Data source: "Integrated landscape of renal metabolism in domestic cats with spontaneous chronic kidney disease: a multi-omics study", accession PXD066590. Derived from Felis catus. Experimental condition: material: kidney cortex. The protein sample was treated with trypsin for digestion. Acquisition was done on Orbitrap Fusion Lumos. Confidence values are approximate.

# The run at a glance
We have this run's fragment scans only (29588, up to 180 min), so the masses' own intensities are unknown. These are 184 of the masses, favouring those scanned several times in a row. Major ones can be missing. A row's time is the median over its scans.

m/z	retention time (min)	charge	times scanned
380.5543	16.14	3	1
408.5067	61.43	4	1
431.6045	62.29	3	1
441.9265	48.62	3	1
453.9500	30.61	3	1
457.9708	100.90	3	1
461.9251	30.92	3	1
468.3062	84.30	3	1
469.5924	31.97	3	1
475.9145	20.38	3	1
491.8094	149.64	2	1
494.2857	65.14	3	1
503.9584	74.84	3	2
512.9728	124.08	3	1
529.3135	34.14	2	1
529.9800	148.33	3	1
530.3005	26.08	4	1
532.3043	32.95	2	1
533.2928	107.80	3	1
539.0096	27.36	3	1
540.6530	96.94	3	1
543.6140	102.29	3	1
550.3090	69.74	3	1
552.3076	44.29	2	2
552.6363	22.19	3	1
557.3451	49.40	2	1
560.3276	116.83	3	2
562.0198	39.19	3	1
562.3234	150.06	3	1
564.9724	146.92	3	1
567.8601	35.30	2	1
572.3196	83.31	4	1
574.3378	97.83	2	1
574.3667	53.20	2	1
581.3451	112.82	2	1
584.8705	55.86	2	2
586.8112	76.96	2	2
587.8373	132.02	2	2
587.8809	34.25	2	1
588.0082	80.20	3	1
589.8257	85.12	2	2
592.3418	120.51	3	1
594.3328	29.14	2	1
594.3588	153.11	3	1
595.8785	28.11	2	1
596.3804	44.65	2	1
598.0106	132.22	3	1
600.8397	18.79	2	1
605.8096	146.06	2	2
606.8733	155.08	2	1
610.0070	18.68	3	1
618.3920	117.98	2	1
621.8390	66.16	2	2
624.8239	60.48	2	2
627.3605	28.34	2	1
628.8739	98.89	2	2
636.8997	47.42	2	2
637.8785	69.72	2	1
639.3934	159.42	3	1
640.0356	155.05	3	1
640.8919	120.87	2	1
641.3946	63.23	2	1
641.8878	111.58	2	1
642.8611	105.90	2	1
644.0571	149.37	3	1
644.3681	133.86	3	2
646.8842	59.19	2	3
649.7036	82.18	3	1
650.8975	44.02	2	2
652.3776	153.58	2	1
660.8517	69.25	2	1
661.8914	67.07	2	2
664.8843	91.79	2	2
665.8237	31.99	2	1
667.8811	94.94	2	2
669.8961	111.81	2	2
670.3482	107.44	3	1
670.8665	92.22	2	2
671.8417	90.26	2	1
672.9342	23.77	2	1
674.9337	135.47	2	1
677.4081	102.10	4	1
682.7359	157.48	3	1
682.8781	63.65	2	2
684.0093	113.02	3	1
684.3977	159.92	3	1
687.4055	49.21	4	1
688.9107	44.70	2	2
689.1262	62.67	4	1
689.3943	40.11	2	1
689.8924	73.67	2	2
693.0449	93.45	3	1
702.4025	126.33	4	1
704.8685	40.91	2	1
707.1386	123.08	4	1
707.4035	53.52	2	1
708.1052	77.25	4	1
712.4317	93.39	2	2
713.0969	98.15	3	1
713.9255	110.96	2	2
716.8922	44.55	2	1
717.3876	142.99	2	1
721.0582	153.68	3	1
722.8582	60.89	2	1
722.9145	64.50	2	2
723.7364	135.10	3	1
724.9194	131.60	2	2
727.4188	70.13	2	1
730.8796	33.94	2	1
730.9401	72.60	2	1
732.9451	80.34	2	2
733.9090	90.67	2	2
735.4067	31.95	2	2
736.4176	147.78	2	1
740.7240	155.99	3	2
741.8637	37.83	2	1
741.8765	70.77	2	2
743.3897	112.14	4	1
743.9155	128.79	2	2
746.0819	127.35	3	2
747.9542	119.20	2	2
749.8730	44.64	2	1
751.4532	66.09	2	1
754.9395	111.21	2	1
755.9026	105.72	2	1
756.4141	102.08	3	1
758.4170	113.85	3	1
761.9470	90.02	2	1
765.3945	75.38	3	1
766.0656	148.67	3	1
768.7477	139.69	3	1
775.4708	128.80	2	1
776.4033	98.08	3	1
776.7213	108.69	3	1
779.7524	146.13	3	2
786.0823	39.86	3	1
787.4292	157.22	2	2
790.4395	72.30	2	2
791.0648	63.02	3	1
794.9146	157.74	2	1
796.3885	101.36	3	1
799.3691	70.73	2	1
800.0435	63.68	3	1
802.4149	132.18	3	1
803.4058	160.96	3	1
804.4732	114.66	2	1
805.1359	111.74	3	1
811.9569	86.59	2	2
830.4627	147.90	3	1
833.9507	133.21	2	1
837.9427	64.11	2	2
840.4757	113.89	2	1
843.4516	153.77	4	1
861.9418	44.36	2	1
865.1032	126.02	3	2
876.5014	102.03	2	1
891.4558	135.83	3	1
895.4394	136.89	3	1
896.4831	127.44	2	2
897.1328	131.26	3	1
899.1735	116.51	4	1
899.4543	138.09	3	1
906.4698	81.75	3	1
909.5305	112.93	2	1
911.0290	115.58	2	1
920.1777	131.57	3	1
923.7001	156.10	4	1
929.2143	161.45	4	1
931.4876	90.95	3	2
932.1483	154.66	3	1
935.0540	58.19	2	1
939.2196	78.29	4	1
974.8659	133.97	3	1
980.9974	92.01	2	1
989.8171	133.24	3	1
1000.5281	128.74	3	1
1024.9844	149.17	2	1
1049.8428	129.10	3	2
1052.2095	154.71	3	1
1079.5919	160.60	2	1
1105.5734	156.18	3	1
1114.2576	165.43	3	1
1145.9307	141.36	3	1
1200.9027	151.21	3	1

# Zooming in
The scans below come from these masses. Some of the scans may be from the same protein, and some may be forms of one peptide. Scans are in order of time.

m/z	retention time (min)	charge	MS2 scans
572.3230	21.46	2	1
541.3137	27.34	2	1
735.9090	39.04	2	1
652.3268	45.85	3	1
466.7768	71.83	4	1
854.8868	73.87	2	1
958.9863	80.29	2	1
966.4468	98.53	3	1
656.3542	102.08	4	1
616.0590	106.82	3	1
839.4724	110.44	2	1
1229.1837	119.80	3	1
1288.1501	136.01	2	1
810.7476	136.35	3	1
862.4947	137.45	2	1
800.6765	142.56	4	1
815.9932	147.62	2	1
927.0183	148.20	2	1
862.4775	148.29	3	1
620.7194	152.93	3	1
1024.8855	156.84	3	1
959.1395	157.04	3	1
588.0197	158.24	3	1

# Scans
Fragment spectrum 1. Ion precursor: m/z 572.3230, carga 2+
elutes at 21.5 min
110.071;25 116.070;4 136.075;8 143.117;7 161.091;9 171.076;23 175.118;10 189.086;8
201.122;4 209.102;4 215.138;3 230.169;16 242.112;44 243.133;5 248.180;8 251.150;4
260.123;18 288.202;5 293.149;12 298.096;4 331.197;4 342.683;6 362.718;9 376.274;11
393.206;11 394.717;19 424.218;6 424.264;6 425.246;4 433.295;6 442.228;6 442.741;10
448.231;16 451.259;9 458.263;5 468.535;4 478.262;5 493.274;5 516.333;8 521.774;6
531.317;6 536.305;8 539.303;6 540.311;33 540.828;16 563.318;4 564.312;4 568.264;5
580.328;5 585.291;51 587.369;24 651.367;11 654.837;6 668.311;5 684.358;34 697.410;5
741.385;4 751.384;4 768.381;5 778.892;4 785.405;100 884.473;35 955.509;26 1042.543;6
Ions assigned:
376.27 → y1
433.30 → y2
580.33 → y3
651.37 → y4
394.72 → y5++
451.26 → y6++
243.13 → b2
493.27 → b4
564.31 → b5
516.33 → y3-CH4SO
587.37 → y4-CH4SO
362.72 → y5-CH4SO++
442.74 → y6-NH3++
215.14 → a2
563.32 → precursor-H2O++
110.07 → imm H
230.17 → cleaved tag
Top candidate: EILHAM[+15.9949]GK[+229.1629] (90%)

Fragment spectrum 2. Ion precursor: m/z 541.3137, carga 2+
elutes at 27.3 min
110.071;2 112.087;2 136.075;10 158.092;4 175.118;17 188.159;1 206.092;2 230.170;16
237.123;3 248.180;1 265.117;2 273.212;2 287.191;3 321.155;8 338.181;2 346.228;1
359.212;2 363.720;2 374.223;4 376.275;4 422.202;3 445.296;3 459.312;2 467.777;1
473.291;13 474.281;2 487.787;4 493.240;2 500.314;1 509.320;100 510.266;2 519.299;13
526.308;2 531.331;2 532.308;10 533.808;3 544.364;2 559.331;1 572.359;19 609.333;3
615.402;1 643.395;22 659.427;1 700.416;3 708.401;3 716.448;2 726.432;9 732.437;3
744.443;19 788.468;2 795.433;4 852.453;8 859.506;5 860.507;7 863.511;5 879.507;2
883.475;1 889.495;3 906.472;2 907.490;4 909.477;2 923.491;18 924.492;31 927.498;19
Ions assigned:
175.12 → y1
338.18 → y2
510.27 → y4
609.33 → y5
708.40 → y6
795.43 → y7
287.19 → b1
374.22 → b2
473.29 → b3
572.36 → b4
643.40 → b5
744.44 → b6
158.09 → y1-NH3
321.16 → y2-NH3
422.20 → y3-NH3
493.24 → y4-NH3
726.43 → b6-H2O
889.50 → b7-H2O
346.23 → a2
445.30 → a3
544.36 → a4
615.40 → a5
716.45 → a6
532.31 → precursor-H2O++
112.09 → imm R-NH3
136.08 → imm Y
230.17 → cleaved tag
Top candidate: [+229.1629]-GSVVATYR (99%)

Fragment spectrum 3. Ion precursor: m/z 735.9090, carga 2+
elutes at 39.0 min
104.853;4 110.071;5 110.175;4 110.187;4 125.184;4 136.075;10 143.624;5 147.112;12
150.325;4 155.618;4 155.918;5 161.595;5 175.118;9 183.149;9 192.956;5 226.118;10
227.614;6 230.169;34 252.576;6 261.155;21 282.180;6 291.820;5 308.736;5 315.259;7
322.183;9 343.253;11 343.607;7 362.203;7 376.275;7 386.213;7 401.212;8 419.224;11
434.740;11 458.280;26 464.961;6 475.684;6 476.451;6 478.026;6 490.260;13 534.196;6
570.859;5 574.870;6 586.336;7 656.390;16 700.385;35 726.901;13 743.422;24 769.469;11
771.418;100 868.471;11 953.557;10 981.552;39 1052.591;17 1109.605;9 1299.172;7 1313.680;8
Ions assigned:
175.12 → y1
490.26 → y4
700.39 → y6
771.42 → b5
868.47 → b6
981.55 → b7
743.42 → a5
953.56 → a7
726.90 → precursor-H2O++
230.17 → cleaved tag
Top candidate: [+229.1629]-VQDAQPLVDTR (85%)

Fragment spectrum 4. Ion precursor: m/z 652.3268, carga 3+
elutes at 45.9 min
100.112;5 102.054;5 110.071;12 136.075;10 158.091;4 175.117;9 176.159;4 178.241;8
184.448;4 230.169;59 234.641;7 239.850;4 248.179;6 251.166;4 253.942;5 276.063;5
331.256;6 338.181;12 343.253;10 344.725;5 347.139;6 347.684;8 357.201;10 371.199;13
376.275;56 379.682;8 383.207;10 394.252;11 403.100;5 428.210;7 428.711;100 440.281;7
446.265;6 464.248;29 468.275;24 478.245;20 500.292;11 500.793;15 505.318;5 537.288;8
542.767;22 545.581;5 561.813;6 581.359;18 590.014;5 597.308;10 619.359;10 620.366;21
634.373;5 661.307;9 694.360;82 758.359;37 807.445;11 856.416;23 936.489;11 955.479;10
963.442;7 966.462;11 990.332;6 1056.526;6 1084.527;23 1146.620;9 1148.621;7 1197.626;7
Ions assigned:
175.12 → y1
661.31 → y6
758.36 → y7
379.68 → y7++
468.28 → b2
234.64 → b2++
581.36 → b3
371.20 → b4++
856.42 → b5
428.71 → b5++
955.48 → b6
478.25 → b6++
1084.53 → b7
542.77 → b7++
158.09 → y1-NH3
597.31 → y6-CH4SO
694.36 → y7-CH4SO
347.68 → y7-CH4SO++
807.45 → y8-CH4SO
936.49 → y9-CH4SO
440.28 → a2
1056.53 → a7
102.05 → imm E
110.07 → imm H
230.17 → cleaved tag
Top candidate: [+229.1629]-THLC[+57.0215]DVEIPGQGPM[+15.9949]R (99%)

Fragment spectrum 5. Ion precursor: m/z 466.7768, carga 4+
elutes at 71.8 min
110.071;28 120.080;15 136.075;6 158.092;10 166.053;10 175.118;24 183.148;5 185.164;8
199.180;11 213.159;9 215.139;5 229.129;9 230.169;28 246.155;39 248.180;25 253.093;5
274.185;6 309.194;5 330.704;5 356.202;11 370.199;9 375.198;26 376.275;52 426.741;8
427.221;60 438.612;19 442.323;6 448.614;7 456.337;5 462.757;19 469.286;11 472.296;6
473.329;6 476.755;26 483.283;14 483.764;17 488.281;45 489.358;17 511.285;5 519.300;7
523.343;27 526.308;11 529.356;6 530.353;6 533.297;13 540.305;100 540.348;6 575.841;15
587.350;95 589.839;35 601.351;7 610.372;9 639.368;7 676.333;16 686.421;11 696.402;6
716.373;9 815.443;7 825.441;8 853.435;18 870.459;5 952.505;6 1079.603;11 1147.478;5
Ions assigned:
175.12 → y1
246.16 → y2
375.20 → y3
488.28 → y4
587.35 → y5
686.42 → y6
456.34 → b2
426.74 → b6++
483.28 → b7++
1079.60 → b8
540.31 → b8++
589.84 → b9++
639.37 → b10++
158.09 → y1-NH3
229.13 → y2-NH3
185.16 → int(VL-CO)
213.16 → int(VL)
253.09 → int(HD)
110.07 → imm H
230.17 → cleaved tag
Top candidate: [+229.1629]-LLHDSGLNVVVLEAR (99%)

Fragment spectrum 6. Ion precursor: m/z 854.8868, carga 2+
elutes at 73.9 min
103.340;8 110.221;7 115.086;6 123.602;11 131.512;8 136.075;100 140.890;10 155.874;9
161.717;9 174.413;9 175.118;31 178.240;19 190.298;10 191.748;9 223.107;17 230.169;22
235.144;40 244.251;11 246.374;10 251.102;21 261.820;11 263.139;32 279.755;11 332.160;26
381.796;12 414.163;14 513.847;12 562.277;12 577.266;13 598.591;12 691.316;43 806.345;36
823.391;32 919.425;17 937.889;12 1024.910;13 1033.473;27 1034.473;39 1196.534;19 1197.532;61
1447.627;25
Ions assigned: no assignments
Top candidate: not identified

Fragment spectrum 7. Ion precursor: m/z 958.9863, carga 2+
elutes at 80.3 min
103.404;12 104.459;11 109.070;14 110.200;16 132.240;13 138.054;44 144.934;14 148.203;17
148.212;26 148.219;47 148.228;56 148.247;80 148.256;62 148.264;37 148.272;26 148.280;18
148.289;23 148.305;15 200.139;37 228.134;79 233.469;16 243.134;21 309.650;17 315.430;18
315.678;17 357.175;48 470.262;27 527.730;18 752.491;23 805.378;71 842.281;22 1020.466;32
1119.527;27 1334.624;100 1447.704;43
Ions assigned:
805.38 → y9
1020.47 → y11
1119.53 → y12
1334.62 → y15
1447.70 → y16
228.13 → b2
357.18 → b3
470.26 → b4
200.14 → a2
243.13 → int(LE)
Top candidate: NLELLGGTVTNPGGSGTSSR (90%)

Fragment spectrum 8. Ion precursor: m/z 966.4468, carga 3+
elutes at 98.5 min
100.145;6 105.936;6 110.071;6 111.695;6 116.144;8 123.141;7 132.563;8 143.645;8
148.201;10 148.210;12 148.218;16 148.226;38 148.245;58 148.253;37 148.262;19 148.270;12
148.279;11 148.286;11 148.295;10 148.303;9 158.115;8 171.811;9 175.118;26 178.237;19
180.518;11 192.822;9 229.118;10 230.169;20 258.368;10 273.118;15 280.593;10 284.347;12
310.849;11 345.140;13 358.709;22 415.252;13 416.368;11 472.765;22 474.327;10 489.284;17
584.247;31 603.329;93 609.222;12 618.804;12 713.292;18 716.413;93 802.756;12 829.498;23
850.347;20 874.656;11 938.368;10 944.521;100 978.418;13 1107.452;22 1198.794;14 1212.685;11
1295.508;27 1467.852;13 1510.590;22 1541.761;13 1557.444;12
Ions assigned:
175.12 → y1
584.25 → y4
713.29 → y5
850.35 → y6
978.42 → y7
1107.45 → y8
1295.51 → y10
1510.59 → y12
489.28 → b3
603.33 → b4
716.41 → b5
829.50 → b6
944.52 → b7
273.12 → y2-NH3
229.12 → int(ID)
345.14 → int(SAAD)
110.07 → imm H
230.17 → cleaved tag
Top candidate: [+229.1629]-TASNIIDVSAADSQGMEQHEYMDR (99%)

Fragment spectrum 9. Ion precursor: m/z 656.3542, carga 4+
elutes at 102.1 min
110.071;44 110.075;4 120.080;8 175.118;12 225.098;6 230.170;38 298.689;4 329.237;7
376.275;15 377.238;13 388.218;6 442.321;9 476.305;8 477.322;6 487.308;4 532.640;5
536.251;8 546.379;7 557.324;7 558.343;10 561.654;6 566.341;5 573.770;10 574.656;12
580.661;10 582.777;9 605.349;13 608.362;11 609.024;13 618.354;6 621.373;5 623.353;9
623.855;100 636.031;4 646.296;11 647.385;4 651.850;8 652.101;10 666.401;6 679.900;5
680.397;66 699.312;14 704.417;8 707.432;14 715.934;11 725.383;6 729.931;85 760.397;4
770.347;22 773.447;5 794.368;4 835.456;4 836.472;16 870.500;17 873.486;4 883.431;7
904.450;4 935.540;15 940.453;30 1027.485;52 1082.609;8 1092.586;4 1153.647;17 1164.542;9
Ions assigned:
175.12 → y1
536.25 → y4
699.31 → y5
770.35 → y6
883.43 → y7
940.45 → y8
1027.49 → y9
1164.54 → y10
582.78 → y10++
487.31 → b3
558.34 → b4
566.34 → b7++
623.86 → b8++
680.40 → b9++
729.93 → b10++
532.64 → b11+++
561.65 → b12+++
580.66 → b13+++
618.35 → b14+++
573.77 → y10-H2O++
651.85 → precursor-H2O++++
652.10 → precursor-NH3++++
225.10 → int(HS)
110.07 → imm H
230.17 → cleaved tag
Top candidate: [+229.1629]-ISGASEK[+229.1629]DIVHSGLAYTMER (99%)

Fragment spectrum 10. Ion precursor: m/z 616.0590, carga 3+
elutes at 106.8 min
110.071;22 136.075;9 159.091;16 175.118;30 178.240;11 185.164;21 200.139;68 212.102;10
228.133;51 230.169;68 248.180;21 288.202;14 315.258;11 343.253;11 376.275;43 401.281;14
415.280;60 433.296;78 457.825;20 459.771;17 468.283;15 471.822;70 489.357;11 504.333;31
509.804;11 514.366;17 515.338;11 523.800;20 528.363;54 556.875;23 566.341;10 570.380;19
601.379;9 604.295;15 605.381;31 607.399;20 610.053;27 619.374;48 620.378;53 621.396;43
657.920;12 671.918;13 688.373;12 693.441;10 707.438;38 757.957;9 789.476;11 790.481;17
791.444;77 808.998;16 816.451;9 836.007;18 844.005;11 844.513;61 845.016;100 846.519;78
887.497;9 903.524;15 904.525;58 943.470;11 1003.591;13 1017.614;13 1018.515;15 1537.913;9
Ions assigned:
376.28 → y1
433.30 → y2
504.33 → y3
605.38 → y4
791.44 → y6
904.53 → y7
1017.61 → y8
343.25 → b1
415.28 → b3++
471.82 → b4++
528.36 → b5++
556.88 → b6++
621.40 → b7++
671.92 → b8++
707.44 → b9++
887.50 → y7-NH3
315.26 → a1
610.05 → precursor-H2O+++
230.17 → cleaved tag
Top candidate: [+229.1629]-LK[+229.1629]ELIGETAGK[+229.1629] (99%)

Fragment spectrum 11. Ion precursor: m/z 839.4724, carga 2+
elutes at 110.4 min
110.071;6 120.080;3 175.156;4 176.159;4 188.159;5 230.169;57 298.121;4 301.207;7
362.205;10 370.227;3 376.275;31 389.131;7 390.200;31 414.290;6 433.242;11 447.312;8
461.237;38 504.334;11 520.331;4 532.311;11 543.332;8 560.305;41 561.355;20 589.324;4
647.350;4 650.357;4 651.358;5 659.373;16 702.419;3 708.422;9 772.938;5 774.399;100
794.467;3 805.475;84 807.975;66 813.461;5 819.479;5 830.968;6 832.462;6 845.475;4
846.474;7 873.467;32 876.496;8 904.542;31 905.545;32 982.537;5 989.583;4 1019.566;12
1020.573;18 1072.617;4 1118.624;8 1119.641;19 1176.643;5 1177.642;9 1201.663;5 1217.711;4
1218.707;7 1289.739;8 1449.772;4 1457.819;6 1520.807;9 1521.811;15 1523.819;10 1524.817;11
Ions assigned:
376.28 → y1
447.31 → y2
504.33 → y3
561.36 → y4
708.42 → y5
805.48 → y6
904.54 → y7
1019.57 → y8
1217.71 → y10
390.20 → b1
461.24 → b2
560.31 → b3
659.37 → b4
774.40 → b5
873.47 → b6
362.21 → a1
433.24 → a2
532.31 → a3
845.48 → a6
120.08 → imm F
230.17 → cleaved tag
905.55 → y7 iso1
1218.71 → y10 iso1
Top candidate: [+229.1629]-C[+57.0215]AVVDVPFGGAK[+229.1629] (99%)

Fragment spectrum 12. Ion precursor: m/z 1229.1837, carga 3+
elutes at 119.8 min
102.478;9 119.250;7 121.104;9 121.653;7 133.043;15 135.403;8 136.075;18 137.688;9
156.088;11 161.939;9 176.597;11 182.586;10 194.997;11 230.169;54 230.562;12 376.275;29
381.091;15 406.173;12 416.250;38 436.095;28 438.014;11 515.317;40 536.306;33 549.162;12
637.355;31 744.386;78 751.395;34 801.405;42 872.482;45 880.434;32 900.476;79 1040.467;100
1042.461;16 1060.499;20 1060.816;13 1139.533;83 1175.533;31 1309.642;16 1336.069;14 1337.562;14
Ions assigned:
376.28 → y1
536.31 → y2
637.36 → y3
751.40 → y4
880.43 → y5
1040.47 → y6
1139.53 → y7
1309.64 → y9
416.25 → b1
515.32 → b2
744.39 → b4
801.41 → b5
900.48 → b6
1060.50 → b7
1175.53 → b8
872.48 → a6
436.10 → int(C[+57.0215]DC[+57.0215])
133.04 → imm C(cam)
136.08 → imm Y
230.17 → cleaved tag
Top candidate: [+229.1629]-WVNDGVC[+57.0215]DC[+57.0215]C[+57.0215]DGTDEYNSGIVC[+57.0215]ENTC[+57.0215]K[+229.1629] (99%)

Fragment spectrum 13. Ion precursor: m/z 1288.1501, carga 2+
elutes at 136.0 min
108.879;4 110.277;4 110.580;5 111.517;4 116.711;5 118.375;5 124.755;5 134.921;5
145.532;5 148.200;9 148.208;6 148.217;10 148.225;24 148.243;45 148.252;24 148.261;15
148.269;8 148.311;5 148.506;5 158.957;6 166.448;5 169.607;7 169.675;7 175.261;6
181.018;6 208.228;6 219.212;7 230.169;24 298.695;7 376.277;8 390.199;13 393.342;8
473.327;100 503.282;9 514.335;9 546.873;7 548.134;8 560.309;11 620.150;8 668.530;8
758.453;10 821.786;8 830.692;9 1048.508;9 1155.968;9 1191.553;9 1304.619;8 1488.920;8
Ions assigned:
376.28 → y1
473.33 → y2
758.45 → y5
390.20 → b1
503.28 → b2
560.31 → b3
1191.55 → b10
1304.62 → b11
230.17 → cleaved tag
Top candidate: [+229.1629]-C[+57.0215]IGVGESDGSIWNPDGIDPK[+229.1629] isolated at M+1 (90%)

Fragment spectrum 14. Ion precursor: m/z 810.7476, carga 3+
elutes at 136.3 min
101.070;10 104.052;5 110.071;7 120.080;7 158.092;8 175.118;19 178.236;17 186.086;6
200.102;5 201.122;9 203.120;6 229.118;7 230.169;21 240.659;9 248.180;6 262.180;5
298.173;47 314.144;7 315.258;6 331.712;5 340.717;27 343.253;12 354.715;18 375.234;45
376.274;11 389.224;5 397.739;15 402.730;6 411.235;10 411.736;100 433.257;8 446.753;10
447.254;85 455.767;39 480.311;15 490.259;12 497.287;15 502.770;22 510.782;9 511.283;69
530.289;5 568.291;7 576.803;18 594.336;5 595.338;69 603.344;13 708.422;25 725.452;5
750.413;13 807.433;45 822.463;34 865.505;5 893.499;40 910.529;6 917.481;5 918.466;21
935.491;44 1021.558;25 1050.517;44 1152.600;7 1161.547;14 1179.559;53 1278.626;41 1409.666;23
Ions assigned:
175.12 → y1
375.23 → y3
490.26 → y4
603.34 → y5
750.41 → y6
807.43 → y7
935.49 → y8
1050.52 → y9
1179.56 → y10
1278.63 → y11
1409.67 → y12
343.25 → b1
480.31 → b2
240.66 → b2++
595.34 → b3
298.17 → b3++
708.42 → b4
354.72 → b4++
822.46 → b5
411.74 → b5++
893.50 → b6
447.25 → b6++
1021.56 → b7
511.28 → b7++
1152.60 → b8
576.80 → b8++
158.09 → y1-NH3
917.48 → y8-H2O
1161.55 → y10-H2O
402.73 → b5-H2O++
502.77 → b7-NH3++
568.29 → b8-NH3++
315.26 → a1
865.51 → a6
186.09 → int(NA)
200.10 → int(AQ)
201.12 → int(SL)
229.12 → int(DI)
314.14 → int(NAQ)
101.07 → imm Q
104.05 → imm M
110.07 → imm H
120.08 → imm F
230.17 → cleaved tag
Top candidate: [+229.1629]-LHDINAQMVEDQGFLDSLR (99%)

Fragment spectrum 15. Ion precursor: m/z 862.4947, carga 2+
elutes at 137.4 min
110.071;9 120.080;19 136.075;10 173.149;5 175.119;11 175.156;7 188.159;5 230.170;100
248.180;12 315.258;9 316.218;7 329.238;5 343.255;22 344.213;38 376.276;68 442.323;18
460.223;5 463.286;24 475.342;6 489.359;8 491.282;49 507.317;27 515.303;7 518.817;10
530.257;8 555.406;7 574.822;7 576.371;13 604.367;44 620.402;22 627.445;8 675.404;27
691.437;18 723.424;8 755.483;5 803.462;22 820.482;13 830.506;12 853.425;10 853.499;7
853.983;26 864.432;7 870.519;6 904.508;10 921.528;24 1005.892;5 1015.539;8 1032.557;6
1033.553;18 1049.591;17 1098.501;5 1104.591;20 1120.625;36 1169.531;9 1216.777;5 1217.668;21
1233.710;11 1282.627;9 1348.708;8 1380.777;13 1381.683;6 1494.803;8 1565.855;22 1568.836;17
Ions assigned:
376.28 → y1
507.32 → y2
620.40 → y3
691.44 → y4
820.48 → y5
921.53 → y6
1049.59 → y7
1120.63 → y8
1233.71 → y9
1380.78 → y10
344.21 → b1
491.28 → b2
604.37 → b3
675.40 → b4
803.46 → b5
904.51 → b6
1033.55 → b7
1104.59 → b8
1217.67 → b9
1348.71 → b10
1032.56 → y7-NH3
1015.54 → b7-H2O
316.22 → a1
463.29 → a2
576.37 → a3
853.98 → precursor-NH3++
120.08 → imm F
230.17 → cleaved tag
Top candidate: [+229.1629]-NFLAQTEALMK[+229.1629] (99%)

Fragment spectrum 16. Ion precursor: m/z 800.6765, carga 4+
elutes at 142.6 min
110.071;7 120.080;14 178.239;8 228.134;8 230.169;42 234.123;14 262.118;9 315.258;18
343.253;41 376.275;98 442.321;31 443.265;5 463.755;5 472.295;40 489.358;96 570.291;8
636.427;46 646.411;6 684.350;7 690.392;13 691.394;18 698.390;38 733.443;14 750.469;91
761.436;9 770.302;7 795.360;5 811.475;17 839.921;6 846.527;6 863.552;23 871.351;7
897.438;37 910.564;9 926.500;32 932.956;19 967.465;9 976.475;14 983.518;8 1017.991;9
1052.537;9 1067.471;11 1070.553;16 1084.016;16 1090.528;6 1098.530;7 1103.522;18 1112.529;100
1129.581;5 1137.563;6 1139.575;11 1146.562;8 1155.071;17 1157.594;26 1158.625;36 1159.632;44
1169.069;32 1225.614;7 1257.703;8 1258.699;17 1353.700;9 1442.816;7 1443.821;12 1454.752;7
Ions assigned:
376.28 → y1
489.36 → y2
636.43 → y3
750.47 → y4
863.55 → y5
343.25 → b1
472.30 → b2
698.39 → b4
811.48 → b5
926.50 → b6
983.52 → b7
1070.55 → b8
1157.59 → b9
1353.70 → b11
1454.75 → b12
839.92 → b14++
897.44 → b15++
932.96 → b16++
976.48 → b17++
1084.02 → b19++
1112.53 → b20++
1169.07 → b21++
1225.61 → b22++
733.44 → y4-NH3
846.53 → y5-NH3
1052.54 → b8-H2O
1139.58 → b9-H2O
967.47 → b17-H2O++
1017.99 → b18-H2O++
1103.52 → b20-H2O++
315.26 → a1
228.13 → int(IN)
234.12 → int(NF-CO)
262.12 → int(NF)
110.07 → imm H
120.08 → imm F
230.17 → cleaved tag
Top candidate: [+229.1629]-IEPELDGSSPVTSHDASTNGLINFIK[+229.1629] (99%)

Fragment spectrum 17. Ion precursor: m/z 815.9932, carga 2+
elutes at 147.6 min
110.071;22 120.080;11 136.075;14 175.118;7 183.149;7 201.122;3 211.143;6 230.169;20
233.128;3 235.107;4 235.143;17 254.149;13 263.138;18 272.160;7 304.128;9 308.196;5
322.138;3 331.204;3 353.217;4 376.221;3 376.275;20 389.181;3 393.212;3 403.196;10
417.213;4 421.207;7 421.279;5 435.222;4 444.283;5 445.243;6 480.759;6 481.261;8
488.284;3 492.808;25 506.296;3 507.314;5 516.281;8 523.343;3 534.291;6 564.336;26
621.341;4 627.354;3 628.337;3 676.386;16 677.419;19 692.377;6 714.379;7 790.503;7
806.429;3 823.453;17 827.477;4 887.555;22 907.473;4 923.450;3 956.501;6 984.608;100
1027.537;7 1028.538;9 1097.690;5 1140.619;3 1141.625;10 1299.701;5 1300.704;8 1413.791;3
Ions assigned:
376.28 → y1
507.31 → y2
564.34 → y3
677.42 → y4
790.50 → y5
887.56 → y6
444.28 → y6++
984.61 → y7
492.81 → y7++
1097.69 → y8
263.14 → b2
376.22 → b3
534.29 → b5
445.24 → b4-H2O
516.28 → b5-H2O
235.14 → a2
506.30 → a5
183.15 → int(IP-CO)
201.12 → int(IS)
211.14 → int(IP)
254.15 → int(ISA-H2O)
272.16 → int(ISA)
308.20 → int(IPP)
421.28 → int(IPPI)
136.08 → imm Y
230.17 → cleaved tag
Top candidate: YVISAIPPILGMK[+229.1629] (99%)

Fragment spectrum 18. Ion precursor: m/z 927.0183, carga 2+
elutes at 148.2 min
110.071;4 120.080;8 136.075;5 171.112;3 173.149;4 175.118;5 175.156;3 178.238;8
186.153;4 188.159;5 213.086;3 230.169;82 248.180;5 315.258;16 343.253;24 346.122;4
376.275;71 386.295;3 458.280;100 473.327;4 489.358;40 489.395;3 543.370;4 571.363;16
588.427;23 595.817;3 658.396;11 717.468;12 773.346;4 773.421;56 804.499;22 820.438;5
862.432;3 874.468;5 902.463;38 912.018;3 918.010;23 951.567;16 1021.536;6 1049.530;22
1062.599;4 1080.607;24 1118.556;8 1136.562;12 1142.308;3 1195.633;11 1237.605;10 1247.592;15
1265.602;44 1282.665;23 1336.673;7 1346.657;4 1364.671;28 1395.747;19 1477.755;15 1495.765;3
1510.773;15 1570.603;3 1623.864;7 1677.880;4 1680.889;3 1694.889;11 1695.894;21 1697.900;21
Ions assigned:
376.28 → y1
489.36 → y2
588.43 → y3
717.47 → y4
804.50 → y5
951.57 → y6
1080.61 → y7
1195.63 → y8
1282.67 → y9
1395.75 → y10
1510.77 → y11
343.25 → b1
458.28 → b2
571.36 → b3
658.40 → b4
773.42 → b5
902.46 → b6
1049.53 → b7
1136.56 → b8
1265.60 → b9
1364.67 → b10
1477.76 → b11
1062.60 → y7-H2O
1118.56 → b8-H2O
1247.59 → b9-H2O
1346.66 → b10-H2O
315.26 → a1
543.37 → a3
874.47 → a6
1021.54 → a7
1237.61 → a9
1336.67 → a10
918.01 → precursor-H2O++
120.08 → imm F
230.17 → cleaved tag
Top candidate: [+229.1629]-LDISDEFSEVIK[+229.1629] (99%)

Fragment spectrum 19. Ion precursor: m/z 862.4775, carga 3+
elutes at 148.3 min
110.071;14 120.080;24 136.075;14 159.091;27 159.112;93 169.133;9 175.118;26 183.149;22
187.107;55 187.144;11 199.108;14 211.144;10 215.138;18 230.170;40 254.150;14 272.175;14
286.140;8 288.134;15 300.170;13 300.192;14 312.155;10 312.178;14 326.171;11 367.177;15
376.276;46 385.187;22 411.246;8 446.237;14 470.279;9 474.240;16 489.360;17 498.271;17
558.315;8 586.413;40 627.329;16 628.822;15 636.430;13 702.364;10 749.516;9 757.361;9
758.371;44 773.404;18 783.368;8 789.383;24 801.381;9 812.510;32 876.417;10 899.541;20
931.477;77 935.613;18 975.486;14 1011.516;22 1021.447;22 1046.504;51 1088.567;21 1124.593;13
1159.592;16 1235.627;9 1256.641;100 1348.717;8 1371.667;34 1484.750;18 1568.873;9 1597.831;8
Ions assigned:
376.28 → y1
489.36 → y2
586.41 → y3
812.51 → y5
899.54 → y6
627.33 → b4
758.37 → b5
1011.52 → b8
1124.59 → b9
136.08 → imm Y
230.17 → cleaved tag
Top candidate: [+229.1629]-DNPAMPVGLIYEGVSPEPLK[+229.1629] isolated at M+1 (90%)

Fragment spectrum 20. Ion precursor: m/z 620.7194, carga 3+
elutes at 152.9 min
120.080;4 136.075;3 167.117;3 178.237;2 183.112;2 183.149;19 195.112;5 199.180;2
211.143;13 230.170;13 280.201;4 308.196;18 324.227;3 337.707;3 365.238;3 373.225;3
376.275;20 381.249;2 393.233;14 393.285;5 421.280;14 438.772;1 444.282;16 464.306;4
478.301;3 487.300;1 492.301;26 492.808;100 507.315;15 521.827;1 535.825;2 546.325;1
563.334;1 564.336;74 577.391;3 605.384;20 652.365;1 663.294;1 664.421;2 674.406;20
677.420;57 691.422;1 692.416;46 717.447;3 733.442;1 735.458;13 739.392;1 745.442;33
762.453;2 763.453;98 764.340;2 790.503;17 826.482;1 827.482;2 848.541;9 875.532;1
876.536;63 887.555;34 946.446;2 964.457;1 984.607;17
Against scan 17, this peptide measures about 229.16 Da heavier. The peaks in common include that scan's y2, y3, y4, y5, y6, y6++, y7 and y7++. Shifted by that mass: that scan's b2 to 492.30, b3 to 605.38, b5 to 763.45.
Ions assigned:
376.28 → y1
507.32 → y2
564.34 → y3
677.42 → y4
790.50 → y5
887.56 → y6
444.28 → y6++
984.61 → y7
492.81 → y7++
393.23 → b1
492.30 → b2
605.38 → b3
692.42 → b4
763.45 → b5
876.54 → b6
546.33 → y3-H2O
674.41 → b4-H2O
745.44 → b5-H2O
365.24 → a1
464.31 → a2
577.39 → a3
664.42 → a4
735.46 → a5
848.54 → a6
167.12 → int(PP-CO)
183.15 → int(IP-CO)
195.11 → int(PP)
211.14 → int(IP)
308.20 → int(IPP)
324.23 → int(PIL)
381.25 → int(PILG)
421.28 → int(IPPI)
478.30 → int(PPILG)
136.08 → imm Y
230.17 → cleaved tag
Top candidate: [+229.1629]-YVISAIPPILGMK[+229.1629] (99%)

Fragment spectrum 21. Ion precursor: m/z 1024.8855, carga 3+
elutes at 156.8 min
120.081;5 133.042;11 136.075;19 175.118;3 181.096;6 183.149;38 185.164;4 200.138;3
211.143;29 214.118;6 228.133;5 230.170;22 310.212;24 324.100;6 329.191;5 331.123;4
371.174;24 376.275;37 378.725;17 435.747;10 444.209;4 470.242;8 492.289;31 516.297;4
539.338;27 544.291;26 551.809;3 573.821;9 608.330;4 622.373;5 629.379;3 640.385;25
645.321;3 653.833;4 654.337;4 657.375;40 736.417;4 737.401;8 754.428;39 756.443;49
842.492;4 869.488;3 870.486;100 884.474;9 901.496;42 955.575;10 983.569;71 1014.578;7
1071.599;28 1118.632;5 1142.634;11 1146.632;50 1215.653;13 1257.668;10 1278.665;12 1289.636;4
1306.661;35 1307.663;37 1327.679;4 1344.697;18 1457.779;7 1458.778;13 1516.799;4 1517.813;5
Ions assigned:
376.28 → y1
539.34 → y2
640.39 → y3
754.43 → y4
901.50 → y5
1014.58 → y6
1071.60 → y7
1142.63 → y8
1257.67 → y9
1344.70 → y10
1457.78 → y11
544.29 → b3
657.38 → b4
756.44 → b5
870.49 → b6
983.57 → b7
1146.63 → b8
1306.66 → b9
1516.80 → b11
622.37 → y3-H2O
736.42 → y4-H2O
737.40 → y4-NH3
884.47 → y5-NH3
1327.68 → y10-NH3
1289.64 → b9-NH3
516.30 → a3
629.38 → a4
842.49 → a6
955.58 → a7
1118.63 → a8
1278.67 → a9
183.15 → int(PI-CO)
200.14 → int(NI-CO)
211.14 → int(PI)
214.12 → int(VN)
228.13 → int(NI)
310.21 → int(PIV)
324.10 → int(YC[+57.0215])
331.12 → int(SDAG)
371.17 → int(C[+57.0215]PI)
470.24 → int(C[+57.0215]PIV)
120.08 → imm F
133.04 → imm C(cam)
136.08 → imm Y
230.17 → cleaved tag
1307.66 → b9 iso1
1517.81 → b11 iso1
Top candidate: [+229.1629]-GQELVNIYC[+57.0215]PIVISDAGLFNTYK[+229.1629] (99%)

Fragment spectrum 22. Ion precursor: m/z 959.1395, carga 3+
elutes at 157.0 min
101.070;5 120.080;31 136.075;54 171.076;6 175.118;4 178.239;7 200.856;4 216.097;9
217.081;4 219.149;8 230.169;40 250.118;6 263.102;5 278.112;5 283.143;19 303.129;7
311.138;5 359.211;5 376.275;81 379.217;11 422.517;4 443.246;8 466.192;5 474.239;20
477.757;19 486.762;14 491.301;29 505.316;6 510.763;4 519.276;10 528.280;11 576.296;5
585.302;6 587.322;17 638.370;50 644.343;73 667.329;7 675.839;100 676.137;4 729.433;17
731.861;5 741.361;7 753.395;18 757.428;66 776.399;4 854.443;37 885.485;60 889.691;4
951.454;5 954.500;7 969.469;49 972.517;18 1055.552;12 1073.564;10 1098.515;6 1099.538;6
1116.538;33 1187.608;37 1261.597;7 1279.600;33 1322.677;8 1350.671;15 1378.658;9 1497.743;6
Ions assigned:
376.28 → y1
491.30 → y2
638.37 → y3
753.40 → y4
854.44 → y5
969.47 → y6
1116.54 → y7
1279.60 → y8
1378.66 → y9
359.21 → b1
474.24 → b2
587.32 → b3
644.34 → b4
757.43 → b5
885.49 → b6
972.52 → b7
1073.56 → b8
1187.61 → b9
1350.67 → b10
1497.74 → b11
951.45 → y6-H2O
1261.60 → y8-H2O
954.50 → b7-H2O
1055.55 → b8-H2O
729.43 → a5
1322.68 → a10
216.10 → int(QS)
217.08 → int(DT)
250.12 → int(NY-CO)
263.10 → int(FD)
278.11 → int(NY)
283.14 → int(YF-CO)
303.13 → int(STN)
311.14 → int(YF)
466.19 → int(STNY)
101.07 → imm Q
120.08 → imm F
136.08 → imm Y
230.17 → cleaved tag
Top candidate: [+229.1629]-EDLGLQSTNYFVYFDTDFDK[+229.1629] (99%)

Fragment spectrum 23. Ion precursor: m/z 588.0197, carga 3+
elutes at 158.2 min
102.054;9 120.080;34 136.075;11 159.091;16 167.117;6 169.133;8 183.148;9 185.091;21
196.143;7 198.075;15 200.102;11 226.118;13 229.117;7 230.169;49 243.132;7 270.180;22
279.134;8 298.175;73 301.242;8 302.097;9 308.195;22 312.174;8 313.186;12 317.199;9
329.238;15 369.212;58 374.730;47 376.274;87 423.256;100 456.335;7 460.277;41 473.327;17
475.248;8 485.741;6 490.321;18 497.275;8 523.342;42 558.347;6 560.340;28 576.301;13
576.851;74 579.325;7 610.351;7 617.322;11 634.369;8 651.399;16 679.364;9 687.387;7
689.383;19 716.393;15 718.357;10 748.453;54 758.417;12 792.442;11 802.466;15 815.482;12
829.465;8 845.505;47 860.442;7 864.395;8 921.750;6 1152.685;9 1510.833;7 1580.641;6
Ions assigned:
376.27 → y1
523.34 → y2
651.40 → y3
748.45 → y4
374.73 → y4++
845.51 → y5
423.26 → y5++
1152.69 → y8
576.85 → y8++
185.09 → b2
298.18 → b3
369.21 → b4
497.28 → b5
610.35 → b6
634.37 → y3-NH3
270.18 → a3
200.10 → int(AQ)
226.12 → int(PQ)
308.20 → int(LPP)
313.19 → int(LAQ)
120.08 → imm F
230.17 → cleaved tag
Top candidate: [+42.0106]-AALAQLPPLPPQFK[+229.1629] (99%)

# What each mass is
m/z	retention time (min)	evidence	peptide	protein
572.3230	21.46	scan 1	EILHAM[+15.9949]GK[+229.1629]	MAOB
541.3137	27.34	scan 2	[+229.1629]-GSVVATYR	NIT1
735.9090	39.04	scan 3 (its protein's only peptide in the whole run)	[+229.1629]-VQDAQPLVDTR	Uncharacterized protein (A0ABI8A5N3) (rests on one peptide)
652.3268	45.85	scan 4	[+229.1629]-THLC[+57.0215]DVEIPGQGPM[+15.9949]R	NIT1
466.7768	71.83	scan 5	[+229.1629]-LLHDSGLNVVVLEAR	MAOB
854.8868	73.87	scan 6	not assigned	-
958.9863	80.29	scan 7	NLELLGGTVTNPGGSGTSSR	STXBP2
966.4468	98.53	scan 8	[+229.1629]-TASNIIDVSAADSQGMEQHEYMDR	LAMTOR1
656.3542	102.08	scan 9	[+229.1629]-ISGASEK[+229.1629]DIVHSGLAYTMER	GLUD1
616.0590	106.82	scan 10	[+229.1629]-LK[+229.1629]ELIGETAGK[+229.1629]	ASL
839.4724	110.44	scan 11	[+229.1629]-C[+57.0215]AVVDVPFGGAK[+229.1629]	GLUD1
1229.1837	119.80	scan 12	[+229.1629]-WVNDGVC[+57.0215]DC[+57.0215]C[+57.0215]DGTDEYNSGIVC[+57.0215]ENTC[+57.0215]K[+229.1629]	PRKCSH
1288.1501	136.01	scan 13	[+229.1629]-C[+57.0215]IGVGESDGSIWNPDGIDPK[+229.1629] isolated at M+1	GLUD1
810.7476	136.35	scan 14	[+229.1629]-LHDINAQMVEDQGFLDSLR	AP2B1
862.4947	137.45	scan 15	[+229.1629]-NFLAQTEALMK[+229.1629]	GPI
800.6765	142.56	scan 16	[+229.1629]-IEPELDGSSPVTSHDASTNGLINFIK[+229.1629]	GPI
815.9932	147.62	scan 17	YVISAIPPILGMK[+229.1629]	MAOB
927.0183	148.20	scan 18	[+229.1629]-LDISDEFSEVIK[+229.1629]	MAP4K2
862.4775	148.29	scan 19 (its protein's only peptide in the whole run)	[+229.1629]-DNPAMPVGLIYEGVSPEPLK[+229.1629] isolated at M+1	IDO2 (rests on one peptide)
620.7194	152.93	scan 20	[+229.1629]-YVISAIPPILGMK[+229.1629]	MAOB
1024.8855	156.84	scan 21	[+229.1629]-GQELVNIYC[+57.0215]PIVISDAGLFNTYK[+229.1629]	RETSAT
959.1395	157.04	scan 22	[+229.1629]-EDLGLQSTNYFVYFDTDFDK[+229.1629]	RETSAT
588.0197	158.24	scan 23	[+42.0106]-AALAQLPPLPPQFK[+229.1629]	VTA1

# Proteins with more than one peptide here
- Scans 1, 5, 17 and 20: 3 peptides of Amine oxidase (MAOB, A0ABI7VS46). These scans cover residues 24-38, 261-273 and 451-458 of its 522 residues.
- Scans 2 and 4: 2 peptides of CN hydrolase domain-containing protein (NIT1, A0ABI7YBL3). These scans cover residues 154-161 and 163-177 of its 328 residues.
- Scans 9, 11 and 13: 3 peptides of Glutamate dehydrogenase 1, mitochondrial (GLUD1, A0ABI7WMV6). These scans cover residues 179-190, 334-353 and 504-523 of its 565 residues.
- Scans 15 and 16: 2 peptides of Glucose-6-phosphate isomerase (GPI, A0ABI7XMM7). These scans cover residues 508-518 and 605-630 of its 638 residues.
- Scans 21 and 22: 2 peptides of All-trans-retinol 13,14-reductase (RETSAT, A0ABI7W0M5). These scans cover residues 342-364 and 402-421 of its 611 residues.